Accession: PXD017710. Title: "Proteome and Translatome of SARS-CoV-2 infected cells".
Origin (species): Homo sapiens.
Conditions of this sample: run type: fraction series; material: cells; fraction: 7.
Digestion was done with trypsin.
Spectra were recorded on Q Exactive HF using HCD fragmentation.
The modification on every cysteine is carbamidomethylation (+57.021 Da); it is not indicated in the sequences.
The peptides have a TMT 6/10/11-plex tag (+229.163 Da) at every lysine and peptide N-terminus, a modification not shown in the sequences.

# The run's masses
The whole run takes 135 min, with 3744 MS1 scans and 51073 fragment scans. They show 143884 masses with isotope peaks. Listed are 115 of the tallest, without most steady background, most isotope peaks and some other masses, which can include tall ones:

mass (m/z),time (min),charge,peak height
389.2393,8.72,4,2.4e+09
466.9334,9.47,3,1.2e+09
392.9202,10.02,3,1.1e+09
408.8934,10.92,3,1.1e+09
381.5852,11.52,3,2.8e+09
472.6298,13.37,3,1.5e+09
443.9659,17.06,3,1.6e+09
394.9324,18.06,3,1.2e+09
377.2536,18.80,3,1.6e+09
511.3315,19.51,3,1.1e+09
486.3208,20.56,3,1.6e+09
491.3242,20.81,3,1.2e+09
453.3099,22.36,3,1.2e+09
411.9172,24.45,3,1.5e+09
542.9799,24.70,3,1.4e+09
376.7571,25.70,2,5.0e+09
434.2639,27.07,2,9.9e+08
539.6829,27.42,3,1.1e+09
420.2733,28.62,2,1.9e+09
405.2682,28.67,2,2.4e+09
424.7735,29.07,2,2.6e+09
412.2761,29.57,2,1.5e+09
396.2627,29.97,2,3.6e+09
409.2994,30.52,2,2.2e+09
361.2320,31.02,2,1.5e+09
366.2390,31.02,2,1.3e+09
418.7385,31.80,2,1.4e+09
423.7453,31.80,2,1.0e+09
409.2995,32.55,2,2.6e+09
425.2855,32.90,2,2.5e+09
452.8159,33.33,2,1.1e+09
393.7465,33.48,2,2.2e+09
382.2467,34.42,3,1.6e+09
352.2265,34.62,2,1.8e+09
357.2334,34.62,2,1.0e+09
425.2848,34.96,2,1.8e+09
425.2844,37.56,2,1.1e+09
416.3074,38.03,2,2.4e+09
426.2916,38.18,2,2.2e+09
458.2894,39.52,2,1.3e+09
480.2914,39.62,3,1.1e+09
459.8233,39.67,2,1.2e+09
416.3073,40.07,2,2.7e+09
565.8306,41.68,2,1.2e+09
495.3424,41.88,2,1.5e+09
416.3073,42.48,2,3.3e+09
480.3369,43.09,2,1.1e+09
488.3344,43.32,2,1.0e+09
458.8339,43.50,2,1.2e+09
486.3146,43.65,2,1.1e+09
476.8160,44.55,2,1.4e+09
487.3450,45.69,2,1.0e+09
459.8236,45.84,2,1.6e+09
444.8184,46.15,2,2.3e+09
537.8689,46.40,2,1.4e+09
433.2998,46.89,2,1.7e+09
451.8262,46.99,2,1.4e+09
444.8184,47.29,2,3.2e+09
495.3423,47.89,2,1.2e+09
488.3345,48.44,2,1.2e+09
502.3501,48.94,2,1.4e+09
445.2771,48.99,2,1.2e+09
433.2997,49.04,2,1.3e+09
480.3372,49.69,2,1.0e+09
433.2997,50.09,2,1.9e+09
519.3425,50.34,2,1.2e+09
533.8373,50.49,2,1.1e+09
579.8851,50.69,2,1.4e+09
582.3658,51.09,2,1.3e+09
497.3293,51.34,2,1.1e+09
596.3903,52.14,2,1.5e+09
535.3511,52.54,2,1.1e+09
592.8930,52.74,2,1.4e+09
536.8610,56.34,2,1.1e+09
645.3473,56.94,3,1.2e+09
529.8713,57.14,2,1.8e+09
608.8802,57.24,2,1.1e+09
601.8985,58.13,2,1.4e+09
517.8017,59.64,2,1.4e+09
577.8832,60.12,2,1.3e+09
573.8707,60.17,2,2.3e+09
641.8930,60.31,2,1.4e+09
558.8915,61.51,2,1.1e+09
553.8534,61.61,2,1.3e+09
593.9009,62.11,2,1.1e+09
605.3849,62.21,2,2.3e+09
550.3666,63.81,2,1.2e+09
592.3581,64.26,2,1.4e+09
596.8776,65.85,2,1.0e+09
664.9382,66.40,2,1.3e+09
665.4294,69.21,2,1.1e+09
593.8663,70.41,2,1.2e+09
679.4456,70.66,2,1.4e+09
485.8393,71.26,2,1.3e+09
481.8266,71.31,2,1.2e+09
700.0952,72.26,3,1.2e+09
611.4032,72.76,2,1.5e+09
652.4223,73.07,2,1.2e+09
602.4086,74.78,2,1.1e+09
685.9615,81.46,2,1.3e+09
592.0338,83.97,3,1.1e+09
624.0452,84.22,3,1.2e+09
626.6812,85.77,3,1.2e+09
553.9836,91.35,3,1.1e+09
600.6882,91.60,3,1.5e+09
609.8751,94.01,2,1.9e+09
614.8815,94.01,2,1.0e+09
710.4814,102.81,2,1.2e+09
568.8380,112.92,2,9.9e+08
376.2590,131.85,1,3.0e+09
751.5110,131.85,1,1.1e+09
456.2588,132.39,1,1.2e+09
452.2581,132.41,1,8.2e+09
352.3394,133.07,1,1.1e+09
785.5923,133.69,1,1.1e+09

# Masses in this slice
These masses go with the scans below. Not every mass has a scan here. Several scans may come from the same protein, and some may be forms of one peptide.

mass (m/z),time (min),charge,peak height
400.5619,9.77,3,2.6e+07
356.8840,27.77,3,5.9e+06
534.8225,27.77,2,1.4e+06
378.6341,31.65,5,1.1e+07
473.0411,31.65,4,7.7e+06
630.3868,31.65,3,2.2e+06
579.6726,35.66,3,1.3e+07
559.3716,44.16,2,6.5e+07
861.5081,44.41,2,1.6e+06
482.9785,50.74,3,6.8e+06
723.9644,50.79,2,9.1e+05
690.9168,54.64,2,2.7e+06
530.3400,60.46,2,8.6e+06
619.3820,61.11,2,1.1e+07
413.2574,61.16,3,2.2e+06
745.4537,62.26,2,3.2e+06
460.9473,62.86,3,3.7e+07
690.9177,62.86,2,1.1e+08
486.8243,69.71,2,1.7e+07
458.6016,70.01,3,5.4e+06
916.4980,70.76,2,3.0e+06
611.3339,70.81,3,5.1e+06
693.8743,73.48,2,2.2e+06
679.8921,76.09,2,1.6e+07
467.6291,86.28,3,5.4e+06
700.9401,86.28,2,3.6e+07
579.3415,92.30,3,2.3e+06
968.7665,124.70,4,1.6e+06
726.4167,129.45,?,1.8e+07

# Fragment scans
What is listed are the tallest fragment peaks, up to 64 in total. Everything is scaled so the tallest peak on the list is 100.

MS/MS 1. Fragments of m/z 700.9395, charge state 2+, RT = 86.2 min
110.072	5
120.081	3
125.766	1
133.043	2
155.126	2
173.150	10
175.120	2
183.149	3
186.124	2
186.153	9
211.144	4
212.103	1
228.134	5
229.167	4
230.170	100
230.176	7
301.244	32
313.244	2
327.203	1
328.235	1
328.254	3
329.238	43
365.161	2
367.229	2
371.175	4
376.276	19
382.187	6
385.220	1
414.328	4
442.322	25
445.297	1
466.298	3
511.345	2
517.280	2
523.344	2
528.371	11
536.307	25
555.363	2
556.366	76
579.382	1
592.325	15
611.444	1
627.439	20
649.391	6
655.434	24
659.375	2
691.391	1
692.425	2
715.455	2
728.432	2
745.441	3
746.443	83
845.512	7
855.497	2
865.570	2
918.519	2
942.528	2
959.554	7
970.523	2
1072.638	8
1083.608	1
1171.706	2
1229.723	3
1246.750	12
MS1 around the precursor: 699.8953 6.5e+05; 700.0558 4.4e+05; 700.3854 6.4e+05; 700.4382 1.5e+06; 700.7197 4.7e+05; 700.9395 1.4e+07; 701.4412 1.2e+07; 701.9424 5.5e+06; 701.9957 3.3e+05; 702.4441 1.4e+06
Peptide candidates:
- VLNVPLCK (firm)
From: Folate receptor alpha (FOLR1, P15328)
Ion assignments: 133.043 -> imm. C(cam) | 183.149 -> int PL-CO | 211.144 -> int PL | 228.134 -> int LN | 230.170 -> tag ion | 301.244 -> a_1 | 327.203 -> int LNV | 329.238 -> b_1 | 371.175 -> int PLC | 376.276 -> y_1 | 414.328 -> a_2 | 442.322 -> b_2 | 528.371 -> a_3 | 536.307 -> y_2 | 556.366 -> b_3 | 627.439 -> a_4 | 649.391 -> y_3 | 655.434 -> b_4 | 692.425 -> p-NH3^2 | 728.432 -> y_4-H2O | 746.443 -> y_4 | 845.512 -> y_5 | 865.570 -> b_6 | 942.528 -> y_6-NH3 | 959.554 -> y_6 | 1072.638 -> y_7

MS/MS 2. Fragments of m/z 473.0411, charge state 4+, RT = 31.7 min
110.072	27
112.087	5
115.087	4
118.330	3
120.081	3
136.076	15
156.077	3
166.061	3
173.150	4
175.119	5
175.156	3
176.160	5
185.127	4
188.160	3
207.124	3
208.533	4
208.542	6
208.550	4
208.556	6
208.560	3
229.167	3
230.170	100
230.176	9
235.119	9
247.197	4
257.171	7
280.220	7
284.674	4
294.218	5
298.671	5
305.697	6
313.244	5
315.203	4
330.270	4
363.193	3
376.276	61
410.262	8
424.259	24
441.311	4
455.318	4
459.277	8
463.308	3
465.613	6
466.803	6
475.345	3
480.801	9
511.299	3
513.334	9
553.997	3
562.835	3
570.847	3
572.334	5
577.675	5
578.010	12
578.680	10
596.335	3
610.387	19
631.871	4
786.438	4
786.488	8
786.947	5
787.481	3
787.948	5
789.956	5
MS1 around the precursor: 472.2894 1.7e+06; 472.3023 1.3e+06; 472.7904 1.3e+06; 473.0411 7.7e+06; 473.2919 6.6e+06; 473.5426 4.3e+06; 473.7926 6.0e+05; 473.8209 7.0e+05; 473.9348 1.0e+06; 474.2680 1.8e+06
Peptide candidates:
- KMEIYRPHK (firm)
From: Histone deacetylase 2 (HDAC2, Q92769) (or a close relative)
Ion assignments: 110.072 -> imm. H | 112.087 -> imm. R-NH3 | 136.076 -> imm. Y | 230.170 -> tag ion | 257.171 -> y_2^2 | 294.218 -> b_1^2 | 305.697 -> y_3^2 | 376.276 -> y_1 | 424.259 -> b_3^2 | 480.801 -> b_4^2 | 513.334 -> y_2 | 610.387 -> y_3 | 631.871 -> b_6-NH3^2

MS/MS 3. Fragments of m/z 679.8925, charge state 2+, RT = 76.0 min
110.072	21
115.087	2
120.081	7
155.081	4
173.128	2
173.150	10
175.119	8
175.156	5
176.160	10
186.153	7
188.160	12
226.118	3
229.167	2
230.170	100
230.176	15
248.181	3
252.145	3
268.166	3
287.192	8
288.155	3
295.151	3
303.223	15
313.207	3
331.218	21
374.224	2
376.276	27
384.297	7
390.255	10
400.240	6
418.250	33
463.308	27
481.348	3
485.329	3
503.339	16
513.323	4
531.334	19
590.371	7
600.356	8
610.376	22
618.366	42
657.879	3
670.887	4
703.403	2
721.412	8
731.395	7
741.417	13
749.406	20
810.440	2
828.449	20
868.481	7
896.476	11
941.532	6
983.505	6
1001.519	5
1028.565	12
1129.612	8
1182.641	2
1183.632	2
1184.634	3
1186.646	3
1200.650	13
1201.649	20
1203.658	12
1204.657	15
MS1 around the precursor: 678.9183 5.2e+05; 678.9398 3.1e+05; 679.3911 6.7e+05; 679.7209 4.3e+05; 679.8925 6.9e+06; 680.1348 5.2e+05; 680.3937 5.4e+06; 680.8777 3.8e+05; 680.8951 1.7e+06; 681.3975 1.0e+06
Peptide candidates:
- TSLSMFSK (firm)
From: Sorting nexin-2 (SNX2, O60749)
Ion assignments: 120.081 -> imm. F | 230.170 -> tag ion | 288.155 -> int SLS | 303.223 -> a_1 | 331.218 -> b_1 | 376.276 -> y_1 | 390.255 -> a_2 | 400.240 -> b_2-H2O | 418.250 -> b_2 | 463.308 -> y_2 | 503.339 -> a_3 | 513.323 -> b_3-H2O | 531.334 -> b_3 | 590.371 -> a_4 | 600.356 -> b_4-H2O | 610.376 -> y_3 | 618.366 -> b_4 | 670.887 -> p-H2O^2 | 721.412 -> a_5 | 731.395 -> b_5-H2O | 741.417 -> y_4 | 749.406 -> b_5 | 810.440 -> y_5-H2O | 828.449 -> y_5 | 868.481 -> a_6 | 896.476 -> b_6 | 941.532 -> y_6 | 983.505 -> b_7 | 1028.565 -> y_7

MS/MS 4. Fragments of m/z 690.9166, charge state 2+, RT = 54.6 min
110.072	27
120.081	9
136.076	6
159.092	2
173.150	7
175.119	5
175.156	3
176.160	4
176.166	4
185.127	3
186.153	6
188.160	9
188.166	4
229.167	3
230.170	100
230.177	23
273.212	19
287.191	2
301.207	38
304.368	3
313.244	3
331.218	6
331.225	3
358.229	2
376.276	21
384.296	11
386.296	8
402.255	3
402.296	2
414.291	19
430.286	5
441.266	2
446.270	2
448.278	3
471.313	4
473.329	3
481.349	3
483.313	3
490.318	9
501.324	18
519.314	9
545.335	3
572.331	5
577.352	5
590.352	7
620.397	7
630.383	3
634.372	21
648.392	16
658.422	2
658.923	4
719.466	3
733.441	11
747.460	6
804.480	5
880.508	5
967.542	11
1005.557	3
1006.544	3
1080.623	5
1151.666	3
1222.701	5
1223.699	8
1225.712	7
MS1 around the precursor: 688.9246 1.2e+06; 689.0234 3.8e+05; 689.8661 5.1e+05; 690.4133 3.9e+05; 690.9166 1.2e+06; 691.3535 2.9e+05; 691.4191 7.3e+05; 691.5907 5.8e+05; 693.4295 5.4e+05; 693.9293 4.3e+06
Peptide candidates:
- AISFVGSNK (firm)
From: Methylmalonate-semialdehyde/malonate-semialdehyde dehydrogenase [acylating], mitochondrial (ALDH6A1, Q02252)
Ion assignments: 120.081 -> imm. F | 230.170 -> tag ion | 273.212 -> a_1 | 301.207 -> b_1 | 376.276 -> y_1 | 386.296 -> a_2 | 414.291 -> b_2 | 473.329 -> a_3 | 483.313 -> b_3-H2O | 490.318 -> y_2 | 501.324 -> b_3 | 577.352 -> y_3 | 620.397 -> a_4 | 630.383 -> b_4-H2O | 634.372 -> y_4 | 648.392 -> b_4 | 719.466 -> a_5 | 733.441 -> y_5 | 747.460 -> b_5 | 804.480 -> b_6 | 880.508 -> y_6 | 967.542 -> y_7 | 1005.557 -> b_8 | 1080.623 -> y_8

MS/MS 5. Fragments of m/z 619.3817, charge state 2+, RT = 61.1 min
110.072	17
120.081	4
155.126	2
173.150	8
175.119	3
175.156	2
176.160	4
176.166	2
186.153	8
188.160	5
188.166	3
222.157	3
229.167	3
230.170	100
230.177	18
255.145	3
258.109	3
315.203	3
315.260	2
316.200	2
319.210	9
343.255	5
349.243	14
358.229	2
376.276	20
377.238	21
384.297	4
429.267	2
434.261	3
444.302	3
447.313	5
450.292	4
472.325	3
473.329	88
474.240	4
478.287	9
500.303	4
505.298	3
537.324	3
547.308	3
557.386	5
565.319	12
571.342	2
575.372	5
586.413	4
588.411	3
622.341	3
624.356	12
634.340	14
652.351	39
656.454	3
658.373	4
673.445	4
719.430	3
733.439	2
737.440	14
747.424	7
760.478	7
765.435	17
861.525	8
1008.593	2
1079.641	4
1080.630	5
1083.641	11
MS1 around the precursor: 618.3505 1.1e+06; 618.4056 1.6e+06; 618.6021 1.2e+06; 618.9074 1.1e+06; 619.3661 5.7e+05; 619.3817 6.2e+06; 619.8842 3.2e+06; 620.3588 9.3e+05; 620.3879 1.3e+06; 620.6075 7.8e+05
Peptide candidates:
- FTSSLPK (firm)
From: Origin recognition complex subunit 3 (ORC3, Q9UBD5)
Ion assignments: 120.081 -> imm. F | 230.170 -> tag ion | 349.243 -> a_1 | 376.276 -> y_1 | 377.238 -> b_1 | 450.292 -> a_2 | 473.329 -> y_2 | 478.287 -> b_2 | 537.324 -> a_3 | 547.308 -> b_3-H2O | 565.319 -> b_3 | 586.413 -> y_3 | 624.356 -> a_4 | 634.340 -> b_4-H2O | 652.351 -> b_4 | 673.445 -> y_4 | 737.440 -> a_5 | 747.424 -> b_5-H2O | 760.478 -> y_5 | 765.435 -> b_5 | 861.525 -> y_6

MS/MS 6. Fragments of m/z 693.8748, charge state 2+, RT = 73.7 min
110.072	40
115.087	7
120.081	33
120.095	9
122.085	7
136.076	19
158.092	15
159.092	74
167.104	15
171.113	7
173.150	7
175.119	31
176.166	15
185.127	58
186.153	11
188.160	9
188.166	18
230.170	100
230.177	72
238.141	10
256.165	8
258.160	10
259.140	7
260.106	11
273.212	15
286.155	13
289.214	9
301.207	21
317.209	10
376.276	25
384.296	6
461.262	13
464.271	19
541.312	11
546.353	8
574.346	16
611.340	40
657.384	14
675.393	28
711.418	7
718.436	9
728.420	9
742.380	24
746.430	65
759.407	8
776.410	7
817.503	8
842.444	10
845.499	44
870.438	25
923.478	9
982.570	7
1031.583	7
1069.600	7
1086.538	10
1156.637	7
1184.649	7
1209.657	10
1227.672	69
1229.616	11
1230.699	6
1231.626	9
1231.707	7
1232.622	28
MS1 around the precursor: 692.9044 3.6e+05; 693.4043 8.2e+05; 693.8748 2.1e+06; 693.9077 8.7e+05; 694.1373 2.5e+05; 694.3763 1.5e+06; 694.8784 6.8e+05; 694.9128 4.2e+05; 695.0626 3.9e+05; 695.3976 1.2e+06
Peptide candidates:
- AYFMQLQTR (firm)
From: DNA-directed RNA polymerase III subunit RPC10 (POLR3K, Q9Y2Y1)
Ion assignments: 120.081 -> imm. F | 136.076 -> imm. Y | 158.092 -> y_1-NH3 | 175.119 -> y_1 | 230.170 -> tag ion | 259.140 -> y_2-NH3 | 273.212 -> a_1 | 301.207 -> b_1 | 464.271 -> b_2 | 611.340 -> b_3 | 742.380 -> b_4 | 776.410 -> y_6 | 842.444 -> a_5 | 870.438 -> b_5 | 923.478 -> y_7 | 1086.538 -> y_8

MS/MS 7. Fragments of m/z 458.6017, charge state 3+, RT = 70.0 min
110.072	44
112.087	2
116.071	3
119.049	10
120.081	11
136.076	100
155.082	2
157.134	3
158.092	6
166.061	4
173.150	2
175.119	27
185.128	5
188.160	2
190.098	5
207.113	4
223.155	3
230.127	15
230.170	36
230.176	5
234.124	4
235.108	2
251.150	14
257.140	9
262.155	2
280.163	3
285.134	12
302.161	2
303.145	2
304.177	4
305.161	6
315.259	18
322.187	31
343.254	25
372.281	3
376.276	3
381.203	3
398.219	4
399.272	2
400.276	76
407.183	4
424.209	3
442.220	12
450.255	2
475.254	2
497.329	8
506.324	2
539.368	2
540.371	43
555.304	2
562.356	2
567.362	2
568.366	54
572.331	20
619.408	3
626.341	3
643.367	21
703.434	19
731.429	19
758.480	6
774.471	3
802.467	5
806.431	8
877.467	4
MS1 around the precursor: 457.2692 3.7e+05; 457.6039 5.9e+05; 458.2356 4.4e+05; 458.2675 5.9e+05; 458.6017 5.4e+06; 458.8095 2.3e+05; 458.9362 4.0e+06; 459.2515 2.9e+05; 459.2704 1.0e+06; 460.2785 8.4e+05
Peptide candidates:
- IGPAYALHFR (firm)
From: Band 4.1-like protein 4B (EPB41L4B, Q9H329)
Ion assignments: 110.072 -> imm. H | 112.087 -> imm. R-NH3 | 120.081 -> imm. F | 136.076 -> imm. Y | 155.082 -> int GP | 157.134 -> int AL-CO | 158.092 -> y_1-NH3 | 175.119 -> y_1 | 185.128 -> int AL | 207.113 -> int AY-CO | 223.155 -> int LH-CO | 230.127 -> y_3^2 | 230.170 -> tag ion | 235.108 -> int AY | 251.150 -> int LH | 257.140 -> int HF-CO | 285.134 -> int HF | 304.177 -> y_2-H2O | 305.161 -> y_2-NH3 | 315.259 -> a_1 | 322.187 -> y_2 | 343.254 -> b_1 | 372.281 -> a_2 | 398.219 -> int LHF | 400.276 -> b_2 | 442.220 -> y_3-NH3 | 497.329 -> b_3 | 540.371 -> a_4 | 555.304 -> y_4-NH3 | 568.366 -> b_4 | 572.331 -> y_4 | 626.341 -> y_5-NH3 | 643.367 -> y_5 | 703.434 -> a_5 | 731.429 -> b_5 | 774.471 -> a_6 | 802.467 -> b_6 | 806.431 -> y_6 | 877.467 -> y_7

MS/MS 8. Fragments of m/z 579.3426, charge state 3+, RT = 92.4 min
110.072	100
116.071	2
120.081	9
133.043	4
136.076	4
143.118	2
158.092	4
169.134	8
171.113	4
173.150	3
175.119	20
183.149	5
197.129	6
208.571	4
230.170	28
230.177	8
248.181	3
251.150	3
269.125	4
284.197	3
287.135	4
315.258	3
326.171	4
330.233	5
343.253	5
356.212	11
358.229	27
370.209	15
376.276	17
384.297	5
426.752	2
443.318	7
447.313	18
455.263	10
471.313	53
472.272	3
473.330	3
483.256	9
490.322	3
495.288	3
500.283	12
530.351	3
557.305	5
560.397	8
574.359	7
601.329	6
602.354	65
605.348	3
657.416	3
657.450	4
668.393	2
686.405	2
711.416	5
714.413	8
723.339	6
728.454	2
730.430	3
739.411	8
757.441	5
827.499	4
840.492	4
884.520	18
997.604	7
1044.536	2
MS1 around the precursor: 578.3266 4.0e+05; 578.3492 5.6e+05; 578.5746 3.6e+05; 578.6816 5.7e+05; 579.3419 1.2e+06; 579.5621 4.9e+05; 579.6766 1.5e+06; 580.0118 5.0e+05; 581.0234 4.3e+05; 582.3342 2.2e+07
Peptide candidates:
- QLMHLGLLTPVER (firm)
From: DENN domain-containing protein 4C (DENND4C, Q5VZ89)
Ion assignments: 110.072 -> imm. H | 143.118 -> int LG-CO | 158.092 -> y_1-NH3 | 169.134 -> int PV-CO | 171.113 -> int LG | 175.119 -> y_1 | 197.129 -> int PV | 230.170 -> tag ion | 251.150 -> int HL | 284.197 -> int LGL | 287.135 -> y_2-NH3 | 326.171 -> int PVE | 330.233 -> a_1 | 358.229 -> b_1 | 370.209 -> b_4^2 | 426.752 -> b_5^2 | 443.318 -> a_2 | 455.263 -> b_6^2 | 471.313 -> b_2 | 483.256 -> y_4-NH3 | 500.283 -> y_4 | 574.359 -> a_3 | 601.329 -> y_5 | 602.354 -> b_3 | 711.416 -> a_4 | 714.413 -> y_6 | 739.411 -> b_4 | 827.499 -> y_7 | 884.520 -> y_8 | 997.604 -> y_9

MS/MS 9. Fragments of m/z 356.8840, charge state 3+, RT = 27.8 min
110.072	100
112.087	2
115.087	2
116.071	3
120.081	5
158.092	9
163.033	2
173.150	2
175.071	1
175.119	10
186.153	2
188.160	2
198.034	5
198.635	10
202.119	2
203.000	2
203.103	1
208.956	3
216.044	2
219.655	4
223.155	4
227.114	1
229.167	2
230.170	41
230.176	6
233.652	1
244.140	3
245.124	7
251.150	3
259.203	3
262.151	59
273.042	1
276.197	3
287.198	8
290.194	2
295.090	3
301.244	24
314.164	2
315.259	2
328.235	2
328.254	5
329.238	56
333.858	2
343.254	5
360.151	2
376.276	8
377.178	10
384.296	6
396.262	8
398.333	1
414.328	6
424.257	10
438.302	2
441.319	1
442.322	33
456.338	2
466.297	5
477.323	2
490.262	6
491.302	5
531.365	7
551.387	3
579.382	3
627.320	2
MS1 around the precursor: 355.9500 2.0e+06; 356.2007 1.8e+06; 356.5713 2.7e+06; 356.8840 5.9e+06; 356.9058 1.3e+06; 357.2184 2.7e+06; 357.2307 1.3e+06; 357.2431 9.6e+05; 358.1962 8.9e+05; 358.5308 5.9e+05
Peptide candidates:
- VLHIDSR (firm)
From: Rab proteins geranylgeranyltransferase component A 2 (CHML, P26374)
Ion assignments: 110.072 -> imm. H | 112.087 -> imm. R-NH3 | 158.092 -> y_1-NH3 | 175.119 -> y_1 | 223.155 -> int LH-CO | 230.170 -> tag ion | 244.140 -> y_2-H2O | 245.124 -> y_2-NH3 | 251.150 -> int LH | 262.151 -> y_2 | 290.194 -> b_3^2 | 301.244 -> a_1 | 314.164 -> y_5^2 | 329.238 -> b_1 | 360.151 -> y_3-NH3 | 377.178 -> y_3 | 414.328 -> a_2 | 442.322 -> b_2 | 490.262 -> y_4 | 551.387 -> a_3 | 579.382 -> b_3 | 627.320 -> y_5

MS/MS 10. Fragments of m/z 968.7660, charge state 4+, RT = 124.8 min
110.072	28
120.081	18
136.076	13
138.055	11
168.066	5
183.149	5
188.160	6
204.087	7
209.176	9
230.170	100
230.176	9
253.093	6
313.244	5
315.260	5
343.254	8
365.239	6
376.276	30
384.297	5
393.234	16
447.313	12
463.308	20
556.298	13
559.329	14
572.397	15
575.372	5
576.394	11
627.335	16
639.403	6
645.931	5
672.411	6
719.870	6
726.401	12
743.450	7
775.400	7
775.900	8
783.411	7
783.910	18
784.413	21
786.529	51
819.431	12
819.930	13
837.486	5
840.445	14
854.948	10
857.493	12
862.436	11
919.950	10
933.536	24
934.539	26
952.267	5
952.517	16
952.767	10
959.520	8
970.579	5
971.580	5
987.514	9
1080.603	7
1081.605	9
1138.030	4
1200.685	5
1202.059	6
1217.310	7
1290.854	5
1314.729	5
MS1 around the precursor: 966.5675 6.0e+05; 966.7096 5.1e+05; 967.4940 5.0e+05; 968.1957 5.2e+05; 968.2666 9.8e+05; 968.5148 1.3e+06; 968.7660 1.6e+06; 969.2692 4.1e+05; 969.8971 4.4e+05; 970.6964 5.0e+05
Peptide candidates:
- YYAVNFPM(+15.99)RDGIDDESYGQIFKPIISK picked at isotope +2 (fair)
- YYAVNFPM(+15.99)RDGIDDESYGQ(+0.98)IFKPIISK picked at isotope +1 (speculative)
From: Histone deacetylase 2 (HDAC2, Q92769)
Ion assignments under the best match: 120.081 -> imm. F | 136.076 -> imm. Y | 230.170 -> tag ion | 365.239 -> a_1 | 376.276 -> y_1 | 393.234 -> b_1 | 463.308 -> y_2 | 556.298 -> b_2 | 572.397 -> y_6^2 | 576.394 -> y_3 | 627.335 -> b_3 | 645.931 -> y_7^2 | 726.401 -> b_4 | 786.529 -> y_5 | 840.445 -> b_5 | 952.267 -> p-CH4SO^4 | 952.517 -> p-CH4SO^4 13C | 952.767 -> p-CH4SO^4 13C2 | 959.520 -> a_6 | 987.514 -> b_6 | 1290.854 -> y_7

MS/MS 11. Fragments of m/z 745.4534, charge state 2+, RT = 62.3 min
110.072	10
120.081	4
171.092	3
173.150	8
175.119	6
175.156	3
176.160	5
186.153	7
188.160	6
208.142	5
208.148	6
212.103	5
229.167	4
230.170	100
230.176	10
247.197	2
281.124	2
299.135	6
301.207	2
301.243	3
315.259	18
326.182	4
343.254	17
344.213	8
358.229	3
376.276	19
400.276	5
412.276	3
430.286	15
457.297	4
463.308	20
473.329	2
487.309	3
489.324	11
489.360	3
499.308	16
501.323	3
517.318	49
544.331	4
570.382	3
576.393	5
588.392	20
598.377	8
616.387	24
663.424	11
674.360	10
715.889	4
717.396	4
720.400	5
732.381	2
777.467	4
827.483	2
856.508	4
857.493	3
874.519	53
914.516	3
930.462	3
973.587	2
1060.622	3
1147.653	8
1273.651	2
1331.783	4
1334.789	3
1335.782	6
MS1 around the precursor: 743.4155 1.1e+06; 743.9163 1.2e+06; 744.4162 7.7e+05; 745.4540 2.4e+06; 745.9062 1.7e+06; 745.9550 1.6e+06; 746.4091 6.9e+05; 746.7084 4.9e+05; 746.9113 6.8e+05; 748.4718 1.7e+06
Peptide candidates:
- ISSVPNSLSK (firm)
From: DENN domain-containing protein 4C (DENND4C, Q5VZ89)
Ion assignments: 212.103 -> int PN | 230.170 -> tag ion | 281.124 -> int PNS-H2O | 299.135 -> int PNS | 315.259 -> a_1 | 343.254 -> b_1 | 376.276 -> y_1 | 412.276 -> b_2-H2O | 430.286 -> b_2 | 463.308 -> y_2 | 489.324 -> a_3 | 499.308 -> b_3-H2O | 517.318 -> b_3 | 576.393 -> y_3 | 588.392 -> a_4 | 598.377 -> b_4-H2O | 616.387 -> b_4 | 663.424 -> y_4 | 777.467 -> y_5 | 827.483 -> b_6 | 856.508 -> y_6-H2O | 857.493 -> y_6-NH3 | 874.519 -> y_6 | 914.516 -> b_7 | 973.587 -> y_7 | 1060.622 -> y_8 | 1147.653 -> y_9

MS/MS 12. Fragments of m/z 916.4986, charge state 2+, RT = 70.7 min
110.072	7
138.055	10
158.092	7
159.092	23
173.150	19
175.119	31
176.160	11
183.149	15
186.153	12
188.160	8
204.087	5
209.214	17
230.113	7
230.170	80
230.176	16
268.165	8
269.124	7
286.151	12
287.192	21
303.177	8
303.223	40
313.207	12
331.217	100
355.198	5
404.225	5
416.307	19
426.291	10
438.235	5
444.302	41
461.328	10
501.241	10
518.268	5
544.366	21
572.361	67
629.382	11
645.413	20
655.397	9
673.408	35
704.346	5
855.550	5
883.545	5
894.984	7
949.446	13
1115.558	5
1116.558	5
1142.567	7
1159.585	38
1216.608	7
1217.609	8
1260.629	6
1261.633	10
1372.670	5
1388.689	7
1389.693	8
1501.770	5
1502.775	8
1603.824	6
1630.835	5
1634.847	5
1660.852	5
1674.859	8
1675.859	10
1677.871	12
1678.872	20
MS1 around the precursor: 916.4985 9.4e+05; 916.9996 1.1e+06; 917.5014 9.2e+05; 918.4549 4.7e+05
Peptide candidates:
- TIQTPIGSTWNTQR (firm)
From: U3 small nucleolar RNA-associated protein 14 homolog A (UTP14A, Q9BVJ6) (or a close relative)
Ion assignments: 158.092 -> y_1-NH3 | 159.092 -> imm. W | 175.119 -> y_1 | 230.113 -> int QT | 230.170 -> tag ion | 268.165 -> int PIG | 286.151 -> y_2-NH3 | 303.177 -> y_2 | 303.223 -> a_1 | 331.217 -> b_1 | 355.198 -> int PIGS | 404.225 -> y_3 | 416.307 -> a_2 | 426.291 -> b_2-H2O | 444.302 -> b_2 | 501.241 -> y_4-NH3 | 518.268 -> y_4 | 544.366 -> a_3 | 572.361 -> b_3 | 645.413 -> a_4 | 655.397 -> b_4-H2O | 673.408 -> b_4 | 704.346 -> y_5 | 855.550 -> a_6 | 883.545 -> b_6 | 949.446 -> y_8 | 1142.567 -> y_10-NH3 | 1159.585 -> y_10 | 1260.629 -> y_11 | 1261.633 -> y_11 13C | 1388.689 -> y_12 | 1389.693 -> y_12 13C | 1501.770 -> y_13 | 1502.775 -> y_13 13C

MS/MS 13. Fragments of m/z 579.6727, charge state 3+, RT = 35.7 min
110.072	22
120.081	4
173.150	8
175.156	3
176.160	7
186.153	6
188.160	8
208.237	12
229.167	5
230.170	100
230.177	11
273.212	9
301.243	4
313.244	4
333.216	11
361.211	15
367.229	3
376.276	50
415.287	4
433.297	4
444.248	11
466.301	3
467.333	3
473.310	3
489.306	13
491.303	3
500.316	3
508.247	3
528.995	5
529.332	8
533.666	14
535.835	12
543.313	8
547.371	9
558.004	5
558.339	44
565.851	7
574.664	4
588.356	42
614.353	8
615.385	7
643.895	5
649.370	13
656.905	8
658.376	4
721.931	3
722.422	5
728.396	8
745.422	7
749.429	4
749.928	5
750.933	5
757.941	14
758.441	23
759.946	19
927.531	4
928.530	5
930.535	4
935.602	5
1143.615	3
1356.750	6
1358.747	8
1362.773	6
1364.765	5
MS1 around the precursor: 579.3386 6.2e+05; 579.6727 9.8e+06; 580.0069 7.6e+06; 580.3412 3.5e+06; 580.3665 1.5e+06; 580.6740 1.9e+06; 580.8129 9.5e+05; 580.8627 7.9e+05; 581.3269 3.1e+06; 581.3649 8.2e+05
Peptide candidates:
- MM(+15.99)VANKPDK (firm)
From: Sorting nexin-2 (SNX2, O60749)
Ion assignments: 230.170 -> tag ion | 333.216 -> a_1 | 361.211 -> b_1 | 376.276 -> y_1 | 444.248 -> b_2-CH4SO | 473.310 -> y_4^2 | 491.303 -> y_2 | 508.247 -> b_2 | 543.313 -> b_3-CH4SO | 558.339 -> p-CH4SO^3 | 565.851 -> y_6^2 | 588.356 -> y_3 | 614.353 -> b_4-CH4SO | 615.385 -> y_7^2 | 728.396 -> b_5-CH4SO

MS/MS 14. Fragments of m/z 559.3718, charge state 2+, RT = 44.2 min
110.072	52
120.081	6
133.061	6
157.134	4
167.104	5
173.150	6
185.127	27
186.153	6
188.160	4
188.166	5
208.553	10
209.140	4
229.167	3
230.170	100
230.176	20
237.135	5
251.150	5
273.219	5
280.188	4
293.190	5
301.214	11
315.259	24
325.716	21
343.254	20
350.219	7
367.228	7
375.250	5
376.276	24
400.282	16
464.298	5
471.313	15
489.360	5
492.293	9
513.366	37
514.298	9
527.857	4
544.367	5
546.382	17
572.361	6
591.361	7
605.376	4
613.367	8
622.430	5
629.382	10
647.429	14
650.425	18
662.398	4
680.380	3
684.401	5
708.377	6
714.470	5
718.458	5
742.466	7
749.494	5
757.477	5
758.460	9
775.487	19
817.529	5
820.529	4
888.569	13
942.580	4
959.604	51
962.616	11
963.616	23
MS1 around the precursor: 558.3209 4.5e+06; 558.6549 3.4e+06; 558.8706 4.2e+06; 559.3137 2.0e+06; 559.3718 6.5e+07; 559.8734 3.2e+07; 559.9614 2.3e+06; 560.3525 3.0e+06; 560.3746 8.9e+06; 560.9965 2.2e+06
Peptide candidates:
- LGAASLK (good)
From: Pre-mRNA-splicing factor ATP-dependent RNA helicase DHX16 (DHX16, O60231)
Ion assignments: 230.170 -> tag ion | 315.259 -> a_1 | 343.254 -> b_1 | 376.276 -> y_1 | 471.313 -> b_3 | 489.360 -> y_2 | 629.382 -> b_5 | 647.429 -> y_4 | 714.470 -> a_6 | 742.466 -> b_6 | 757.477 -> y_6-H2O | 758.460 -> y_6-NH3 | 775.487 -> y_6

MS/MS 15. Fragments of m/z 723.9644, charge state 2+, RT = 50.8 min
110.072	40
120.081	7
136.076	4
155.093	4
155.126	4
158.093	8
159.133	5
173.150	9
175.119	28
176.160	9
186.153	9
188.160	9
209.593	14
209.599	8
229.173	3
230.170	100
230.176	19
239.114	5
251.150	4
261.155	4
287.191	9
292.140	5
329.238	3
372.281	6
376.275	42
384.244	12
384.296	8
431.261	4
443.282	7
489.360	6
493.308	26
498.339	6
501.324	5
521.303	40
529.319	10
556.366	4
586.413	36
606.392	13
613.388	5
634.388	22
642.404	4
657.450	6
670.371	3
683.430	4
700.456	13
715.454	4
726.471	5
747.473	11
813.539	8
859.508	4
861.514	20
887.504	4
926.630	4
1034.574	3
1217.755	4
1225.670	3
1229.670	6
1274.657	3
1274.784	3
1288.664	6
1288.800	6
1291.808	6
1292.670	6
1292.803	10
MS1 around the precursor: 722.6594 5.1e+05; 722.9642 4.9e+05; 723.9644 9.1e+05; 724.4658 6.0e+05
Peptide candidates:
- PGHIINPIK (firm)
From: U3 small nucleolar RNA-associated protein 14 homolog A (UTP14A, Q9BVJ6)
Ion assignments: 110.072 -> imm. H | 230.170 -> tag ion | 251.150 -> int HI | 376.275 -> y_1 | 384.244 -> b_2 | 431.261 -> b_6^2 | 489.360 -> y_2 | 493.308 -> a_3 | 521.303 -> b_3 | 586.413 -> y_3 | 606.392 -> a_4 | 634.388 -> b_4 | 683.430 -> y_4-NH3 | 700.456 -> y_4 | 715.454 -> p-NH3^2 | 747.473 -> b_5 | 813.539 -> y_5 | 861.514 -> b_6 | 926.630 -> y_6

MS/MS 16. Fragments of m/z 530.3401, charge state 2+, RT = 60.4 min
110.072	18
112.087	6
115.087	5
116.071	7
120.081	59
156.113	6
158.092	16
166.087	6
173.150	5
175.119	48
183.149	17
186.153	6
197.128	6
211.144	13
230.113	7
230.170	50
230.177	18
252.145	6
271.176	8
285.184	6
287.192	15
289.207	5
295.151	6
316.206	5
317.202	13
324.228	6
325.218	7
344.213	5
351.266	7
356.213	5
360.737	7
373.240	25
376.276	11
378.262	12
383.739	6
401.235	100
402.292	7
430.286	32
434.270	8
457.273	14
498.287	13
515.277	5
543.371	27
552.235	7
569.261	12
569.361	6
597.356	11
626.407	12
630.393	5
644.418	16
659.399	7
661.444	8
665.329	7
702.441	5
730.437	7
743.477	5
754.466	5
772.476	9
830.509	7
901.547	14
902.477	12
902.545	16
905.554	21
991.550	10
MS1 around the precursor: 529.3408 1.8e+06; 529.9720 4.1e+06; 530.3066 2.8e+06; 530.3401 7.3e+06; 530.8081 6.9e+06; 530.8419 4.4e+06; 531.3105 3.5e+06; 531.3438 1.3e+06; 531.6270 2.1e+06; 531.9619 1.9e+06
Peptide candidates:
- SLLTQLR (firm)
From: 2-aminoethanethiol dioxygenase (ADO, Q96SZ5)
Ion assignments: 112.087 -> imm. R-NH3 | 158.092 -> y_1-NH3 | 175.119 -> y_1 | 230.170 -> tag ion | 271.176 -> y_2-NH3 | 289.207 -> a_1 | 317.202 -> b_1 | 402.292 -> a_2 | 430.286 -> b_2 | 543.371 -> b_3 | 626.407 -> b_4-H2O | 630.393 -> y_5 | 644.418 -> b_4 | 743.477 -> y_6 | 754.466 -> b_5-H2O | 772.476 -> b_5

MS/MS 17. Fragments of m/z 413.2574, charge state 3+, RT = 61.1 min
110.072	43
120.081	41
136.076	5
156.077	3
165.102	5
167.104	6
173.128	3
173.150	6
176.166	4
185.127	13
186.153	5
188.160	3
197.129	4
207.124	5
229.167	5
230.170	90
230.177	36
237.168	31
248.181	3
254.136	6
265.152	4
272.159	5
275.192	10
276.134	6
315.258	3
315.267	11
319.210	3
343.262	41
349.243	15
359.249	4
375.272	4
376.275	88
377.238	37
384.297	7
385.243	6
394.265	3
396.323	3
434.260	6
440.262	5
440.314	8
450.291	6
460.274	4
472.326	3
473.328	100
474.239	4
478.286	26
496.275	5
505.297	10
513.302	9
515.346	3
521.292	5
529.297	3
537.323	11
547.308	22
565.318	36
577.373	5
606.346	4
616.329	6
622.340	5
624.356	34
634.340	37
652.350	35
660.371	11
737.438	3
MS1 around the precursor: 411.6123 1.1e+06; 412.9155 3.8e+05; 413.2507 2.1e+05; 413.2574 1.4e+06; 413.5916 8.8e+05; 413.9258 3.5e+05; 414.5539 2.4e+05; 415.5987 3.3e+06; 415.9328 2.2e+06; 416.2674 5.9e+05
Same neutral mass as scan 5, in a different charge state and at about the same time. Shared peaks include that scan's b_1, b_2, b_3, b_4, y_1 and y_2.
Peptide candidates:
- FTSSLPK (good)
From: Origin recognition complex subunit 3 (ORC3, Q9UBD5)
Ion assignments: 120.081 -> imm. F | 230.170 -> tag ion | 237.168 -> y_2^2 | 349.243 -> a_1 | 359.249 -> y_1-NH3 | 376.275 -> y_1 | 377.238 -> b_1 | 450.291 -> a_2 | 460.274 -> b_2-H2O | 473.328 -> y_2 | 478.286 -> b_2 | 537.323 -> a_3 | 547.308 -> b_3-H2O | 565.318 -> b_3 | 624.356 -> a_4 | 634.340 -> b_4-H2O | 652.350 -> b_4

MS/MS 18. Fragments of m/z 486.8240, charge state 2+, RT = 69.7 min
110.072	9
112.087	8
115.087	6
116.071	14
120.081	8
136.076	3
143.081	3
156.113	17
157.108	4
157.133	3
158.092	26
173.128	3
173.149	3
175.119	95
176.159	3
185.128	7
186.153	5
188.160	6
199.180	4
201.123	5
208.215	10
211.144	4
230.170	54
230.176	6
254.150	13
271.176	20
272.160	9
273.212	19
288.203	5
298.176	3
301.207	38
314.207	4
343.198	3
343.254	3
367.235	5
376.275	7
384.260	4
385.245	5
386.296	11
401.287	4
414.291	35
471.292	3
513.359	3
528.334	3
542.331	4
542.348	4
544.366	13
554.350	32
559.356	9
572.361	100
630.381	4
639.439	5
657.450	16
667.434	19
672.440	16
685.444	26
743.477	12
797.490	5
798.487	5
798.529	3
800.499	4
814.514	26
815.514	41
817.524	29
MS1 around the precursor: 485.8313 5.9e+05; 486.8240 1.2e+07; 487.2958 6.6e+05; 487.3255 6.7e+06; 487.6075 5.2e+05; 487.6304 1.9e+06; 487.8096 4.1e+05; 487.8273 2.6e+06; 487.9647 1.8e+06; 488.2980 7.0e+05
Peptide candidates:
- ALASILR (tentative)
- AIASLLR (speculative)
From: 12S rRNA N(4)-cytidine methyltransferase METTL15 (METTL15, A6NJ78) (or a close relative), if the peptide is right
Ion assignments under the best match: 112.087 -> imm. R-NH3 | 157.108 -> y_1-H2O | 157.133 -> int LA-CO | 158.092 -> y_1-NH3 | 173.128 -> int SI-CO | 175.119 -> y_1 | 185.128 -> int LA | 201.123 -> int SI | 230.170 -> tag ion | 254.150 -> int LAS-H2O | 271.176 -> y_2-NH3 | 272.160 -> int LAS | 273.212 -> a_1 | 288.203 -> y_2 | 301.207 -> b_1 | 314.207 -> int SIL | 384.260 -> y_3-NH3 | 385.245 -> int LASI | 386.296 -> a_2 | 401.287 -> y_3 | 414.291 -> b_2 | 471.292 -> y_4-NH3 | 542.331 -> y_5-NH3 | 544.366 -> a_4 | 554.350 -> b_4-H2O | 559.356 -> y_5 | 572.361 -> b_4 | 657.450 -> a_5 | 667.434 -> b_5-H2O | 672.440 -> y_6 | 685.444 -> b_5 | 798.529 -> b_6

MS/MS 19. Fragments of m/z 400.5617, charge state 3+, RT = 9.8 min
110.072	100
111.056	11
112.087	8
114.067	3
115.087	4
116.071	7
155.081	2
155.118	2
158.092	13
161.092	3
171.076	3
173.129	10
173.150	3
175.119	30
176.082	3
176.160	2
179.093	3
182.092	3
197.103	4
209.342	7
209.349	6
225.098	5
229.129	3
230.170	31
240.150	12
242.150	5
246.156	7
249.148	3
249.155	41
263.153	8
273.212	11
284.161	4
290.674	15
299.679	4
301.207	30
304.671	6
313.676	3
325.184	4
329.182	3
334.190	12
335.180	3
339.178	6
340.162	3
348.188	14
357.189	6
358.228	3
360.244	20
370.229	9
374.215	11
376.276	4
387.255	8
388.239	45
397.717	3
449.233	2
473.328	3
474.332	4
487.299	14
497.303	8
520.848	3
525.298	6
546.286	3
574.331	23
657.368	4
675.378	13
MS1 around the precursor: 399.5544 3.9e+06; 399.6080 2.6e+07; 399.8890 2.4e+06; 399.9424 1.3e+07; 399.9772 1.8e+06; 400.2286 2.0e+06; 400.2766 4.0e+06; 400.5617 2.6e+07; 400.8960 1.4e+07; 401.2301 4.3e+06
Peptide candidates:
- ASHTSLQAR (firm)
From: Coiled-coil domain-containing protein 93 (CCDC93, Q567U6)
Ion assignments: 110.072 -> imm. H | 112.087 -> imm. R-NH3 | 158.092 -> y_1-NH3 | 175.119 -> y_1 | 197.103 -> int SH-CO | 225.098 -> int SH | 229.129 -> y_2-NH3 | 230.170 -> tag ion | 242.150 -> int LQ | 246.156 -> y_2 | 263.153 -> b_3^2 | 273.212 -> a_1 | 301.207 -> b_1 | 304.671 -> b_4-H2O^2 | 313.676 -> b_4^2 | 329.182 -> int SLQ | 348.188 -> b_5-H2O^2 | 357.189 -> b_5^2 | 360.244 -> a_2 | 370.229 -> b_2-H2O | 374.215 -> y_3 | 388.239 -> b_2 | 397.717 -> y_7-H2O^2 | 487.299 -> y_4 | 497.303 -> a_3 | 525.298 -> b_3 | 574.331 -> y_5 | 657.368 -> y_6-H2O | 675.378 -> y_6

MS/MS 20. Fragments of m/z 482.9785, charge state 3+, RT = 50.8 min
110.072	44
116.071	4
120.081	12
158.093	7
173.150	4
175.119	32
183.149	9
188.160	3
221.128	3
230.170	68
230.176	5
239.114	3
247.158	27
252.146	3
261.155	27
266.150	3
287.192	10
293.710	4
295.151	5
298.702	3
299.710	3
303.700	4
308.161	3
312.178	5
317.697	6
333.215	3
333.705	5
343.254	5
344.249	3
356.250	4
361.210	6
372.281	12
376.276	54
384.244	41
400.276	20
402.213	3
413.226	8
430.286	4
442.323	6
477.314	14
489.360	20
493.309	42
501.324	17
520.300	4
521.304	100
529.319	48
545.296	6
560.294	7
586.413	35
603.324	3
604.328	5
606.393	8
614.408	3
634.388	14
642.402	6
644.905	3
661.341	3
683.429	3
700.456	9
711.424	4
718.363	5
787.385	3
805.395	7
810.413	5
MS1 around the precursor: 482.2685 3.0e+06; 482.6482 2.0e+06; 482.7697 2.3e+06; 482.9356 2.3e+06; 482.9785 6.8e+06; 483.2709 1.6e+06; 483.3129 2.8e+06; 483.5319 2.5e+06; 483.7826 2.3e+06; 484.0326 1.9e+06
Same neutral mass as scan 15, at another charge and at about the same time. Shared peaks include that scan's b_2, b_3, b_4, y_1, y_2, y_3 and y_4.
Peptide candidates:
- PGHIINPIK (firm)
From: U3 small nucleolar RNA-associated protein 14 homolog A (UTP14A, Q9BVJ6)
Ion assignments: 110.072 -> imm. H | 230.170 -> tag ion | 261.155 -> b_3^2 | 293.710 -> y_3^2 | 317.697 -> b_4^2 | 356.250 -> a_2 | 376.276 -> y_1 | 384.244 -> b_2 | 489.360 -> y_2 | 493.309 -> a_3 | 521.304 -> b_3 | 586.413 -> y_3 | 606.393 -> a_4 | 634.388 -> b_4 | 683.429 -> y_4-NH3 | 700.456 -> y_4

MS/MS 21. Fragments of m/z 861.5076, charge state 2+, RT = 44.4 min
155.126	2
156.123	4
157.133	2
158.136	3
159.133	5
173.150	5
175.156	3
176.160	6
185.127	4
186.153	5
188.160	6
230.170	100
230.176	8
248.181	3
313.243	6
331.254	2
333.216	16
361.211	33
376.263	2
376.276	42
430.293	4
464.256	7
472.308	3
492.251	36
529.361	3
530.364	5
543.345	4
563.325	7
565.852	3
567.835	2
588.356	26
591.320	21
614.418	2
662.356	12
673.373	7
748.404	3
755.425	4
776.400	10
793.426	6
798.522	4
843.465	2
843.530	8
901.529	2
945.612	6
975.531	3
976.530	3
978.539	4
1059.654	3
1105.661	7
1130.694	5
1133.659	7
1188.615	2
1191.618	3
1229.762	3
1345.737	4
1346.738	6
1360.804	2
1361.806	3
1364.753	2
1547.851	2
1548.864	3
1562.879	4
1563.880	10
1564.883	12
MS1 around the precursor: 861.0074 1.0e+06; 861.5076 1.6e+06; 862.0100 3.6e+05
Peptide candidates:
- MMVANKPDK picked at isotope +1 (firm)
From: Sorting nexin-2 (SNX2, O60749)
Ion assignments: 230.170 -> tag ion | 333.216 -> a_1 | 361.211 -> b_1 | 376.276 -> y_1 | 464.256 -> a_2 | 472.308 -> int NK | 492.251 -> b_2 | 543.345 -> int ANK | 563.325 -> a_3 | 565.852 -> y_6^2 | 588.356 -> y_3 | 591.320 -> b_3 | 662.356 -> b_4 | 673.373 -> b_8^2 | 748.404 -> a_5 | 776.400 -> b_5 | 945.612 -> y_4 | 1059.654 -> y_5 | 1105.661 -> a_6 | 1130.694 -> y_6 | 1133.659 -> b_6 | 1229.762 -> y_7 | 1345.737 -> b_8 | 1346.738 -> b_8 13C | 1360.804 -> y_8 | 1361.806 -> y_8 13C

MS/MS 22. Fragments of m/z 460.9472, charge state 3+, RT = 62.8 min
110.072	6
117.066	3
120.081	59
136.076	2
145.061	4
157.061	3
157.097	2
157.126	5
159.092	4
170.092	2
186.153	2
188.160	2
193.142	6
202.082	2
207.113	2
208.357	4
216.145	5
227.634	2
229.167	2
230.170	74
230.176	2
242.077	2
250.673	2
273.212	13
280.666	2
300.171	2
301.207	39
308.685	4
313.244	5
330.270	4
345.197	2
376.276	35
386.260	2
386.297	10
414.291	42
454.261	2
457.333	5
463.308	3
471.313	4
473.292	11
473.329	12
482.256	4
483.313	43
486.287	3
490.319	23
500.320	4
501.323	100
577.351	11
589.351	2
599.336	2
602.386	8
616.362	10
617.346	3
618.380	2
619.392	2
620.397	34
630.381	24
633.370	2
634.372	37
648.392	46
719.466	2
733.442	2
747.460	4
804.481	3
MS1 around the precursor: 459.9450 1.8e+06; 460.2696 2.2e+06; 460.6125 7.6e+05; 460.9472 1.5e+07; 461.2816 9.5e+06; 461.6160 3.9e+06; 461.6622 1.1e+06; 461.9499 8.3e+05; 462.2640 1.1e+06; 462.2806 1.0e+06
Same neutral mass as scan 4, in a different charge state, but 8 min later. Recurring here: that scan's b_4, b_5, b_6, y_1, y_2, y_3, y_4 and y_5.
Peptide candidates:
- AISFVGSNK (firm)
From: Methylmalonate-semialdehyde/malonate-semialdehyde dehydrogenase [acylating], mitochondrial (ALDH6A1, Q02252)
Ion assignments: 117.066 -> int GS-CO | 120.081 -> imm. F | 145.061 -> int GS | 157.097 -> int VG | 202.082 -> int SN | 230.170 -> tag ion | 273.212 -> a_1 | 280.666 -> y_3-NH3^2 | 301.207 -> b_1 | 308.685 -> y_4-H2O^2 | 376.276 -> y_1 | 386.297 -> a_2 | 414.291 -> b_2 | 473.292 -> y_2-NH3 | 473.329 -> a_3 | 483.313 -> b_3-H2O | 490.319 -> y_2 | 501.323 -> b_3 | 577.351 -> y_3 | 616.362 -> y_4-H2O | 617.346 -> y_4-NH3 | 620.397 -> a_4 | 630.381 -> b_4-H2O | 634.372 -> y_4 | 648.392 -> b_4 | 719.466 -> a_5 | 733.442 -> y_5 | 747.460 -> b_5 | 804.481 -> b_6

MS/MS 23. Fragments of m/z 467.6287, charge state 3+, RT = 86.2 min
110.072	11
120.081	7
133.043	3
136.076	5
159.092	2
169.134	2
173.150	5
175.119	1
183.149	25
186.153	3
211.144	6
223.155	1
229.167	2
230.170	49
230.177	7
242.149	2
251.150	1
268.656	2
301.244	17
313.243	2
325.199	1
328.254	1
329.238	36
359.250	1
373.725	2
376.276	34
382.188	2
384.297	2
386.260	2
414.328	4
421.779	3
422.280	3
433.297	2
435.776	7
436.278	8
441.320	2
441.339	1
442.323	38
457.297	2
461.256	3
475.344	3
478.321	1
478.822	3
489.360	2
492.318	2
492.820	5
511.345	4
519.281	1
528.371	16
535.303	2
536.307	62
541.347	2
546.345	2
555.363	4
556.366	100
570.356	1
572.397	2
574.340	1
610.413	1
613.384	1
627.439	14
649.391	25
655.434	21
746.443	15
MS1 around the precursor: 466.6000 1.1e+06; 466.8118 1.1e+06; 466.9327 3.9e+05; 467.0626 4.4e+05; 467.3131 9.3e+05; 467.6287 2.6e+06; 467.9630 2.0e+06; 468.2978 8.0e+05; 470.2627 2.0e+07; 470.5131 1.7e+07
Same neutral mass as scan 1, at another charge and at about the same time. Recurring here: scan 1's b_1, b_2, b_3, b_4, y_1, y_2, y_3 and y_4.
Peptide candidates:
- VLNVPLCK (firm)
From: Folate receptor alpha (FOLR1, P15328)
Ion assignments: 133.043 -> imm. C(cam) | 183.149 -> int PL-CO | 211.144 -> int PL | 230.170 -> tag ion | 268.656 -> y_2^2 | 301.244 -> a_1 | 325.199 -> y_3^2 | 329.238 -> b_1 | 359.250 -> y_1-NH3 | 373.725 -> y_4^2 | 376.276 -> y_1 | 414.328 -> a_2 | 442.323 -> b_2 | 519.281 -> y_2-NH3 | 528.371 -> a_3 | 536.307 -> y_2 | 556.366 -> b_3 | 627.439 -> a_4 | 649.391 -> y_3 | 655.434 -> b_4 | 746.443 -> y_4

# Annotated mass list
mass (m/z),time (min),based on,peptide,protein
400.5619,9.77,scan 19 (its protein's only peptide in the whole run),ASHTSLQAR,CCDC93 (rests on one peptide)
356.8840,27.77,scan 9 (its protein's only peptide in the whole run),VLHIDSR,CHML (rests on one peptide)
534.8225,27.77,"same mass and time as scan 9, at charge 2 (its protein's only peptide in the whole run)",VLHIDSR,CHML (rests on one peptide)
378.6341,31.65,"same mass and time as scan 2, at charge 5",KMEIYRPHK,HDAC2 (or a close relative)
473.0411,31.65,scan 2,KMEIYRPHK,HDAC2 (or a close relative)
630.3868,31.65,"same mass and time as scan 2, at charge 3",KMEIYRPHK,HDAC2 (or a close relative)
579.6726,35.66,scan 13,MM(+15.99)VANKPDK,SNX2
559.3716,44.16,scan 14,LGAASLK,DHX16
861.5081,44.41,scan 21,MMVANKPDK picked at isotope +1,SNX2
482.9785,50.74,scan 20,PGHIINPIK,UTP14A
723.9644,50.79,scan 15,PGHIINPIK,UTP14A
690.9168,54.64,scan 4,AISFVGSNK,ALDH6A1
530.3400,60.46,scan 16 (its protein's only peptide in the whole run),SLLTQLR,ADO (rests on one peptide)
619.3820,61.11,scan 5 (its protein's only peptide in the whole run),FTSSLPK,ORC3 (rests on one peptide)
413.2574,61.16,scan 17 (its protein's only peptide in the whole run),FTSSLPK,ORC3 (rests on one peptide)
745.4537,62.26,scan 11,ISSVPNSLSK,DENND4C
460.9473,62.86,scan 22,AISFVGSNK,ALDH6A1
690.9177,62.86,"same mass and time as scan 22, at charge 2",AISFVGSNK,ALDH6A1
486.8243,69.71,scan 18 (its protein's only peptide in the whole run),ALASILR (uncertain),"METTL15 (or a close relative), if the peptide is right (rests on one peptide)"
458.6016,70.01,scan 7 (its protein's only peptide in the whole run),IGPAYALHFR,EPB41L4B (rests on one peptide)
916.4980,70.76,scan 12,TIQTPIGSTWNTQR,UTP14A (or a close relative)
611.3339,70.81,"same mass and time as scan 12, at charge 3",TIQTPIGSTWNTQR,UTP14A (or a close relative)
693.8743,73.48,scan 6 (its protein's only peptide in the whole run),AYFMQLQTR,POLR3K (rests on one peptide)
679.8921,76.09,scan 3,TSLSMFSK,SNX2
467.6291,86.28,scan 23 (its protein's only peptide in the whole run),VLNVPLCK,FOLR1 (rests on one peptide)
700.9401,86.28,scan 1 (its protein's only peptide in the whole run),VLNVPLCK,FOLR1 (rests on one peptide)
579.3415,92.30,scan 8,QLMHLGLLTPVER,DENND4C
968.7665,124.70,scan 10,YYAVNFPM(+15.99)RDGIDDESYGQIFKPIISK picked at isotope +2 (uncertain),HDAC2
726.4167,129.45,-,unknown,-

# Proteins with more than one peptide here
- Scans 2 and 10: 2 peptides of Histone deacetylase 2 (HDAC2, Q92769). These scans cover residues 51-59 and 222-248 of its 488 residues. 1 of the peptides could also come from a close relative.
- Scans 3, 13 and 21: 2 peptides of Sorting nexin-2 (SNX2, O60749). These scans cover residues 168-175 and 434-442 of its 519 residues.
- Scans 8 and 11: 2 peptides of DENN domain-containing protein 4C (DENND4C, Q5VZ89). These scans cover residues 288-300 and 1621-1630 of its 1909 residues.
- Scans 12, 15 and 20: 2 peptides of U3 small nucleolar RNA-associated protein 14 homolog A (UTP14A, Q9BVJ6). These scans cover residues 698-711 and 725-733 of its 771 residues. 1 of the peptides could also come from a close relative.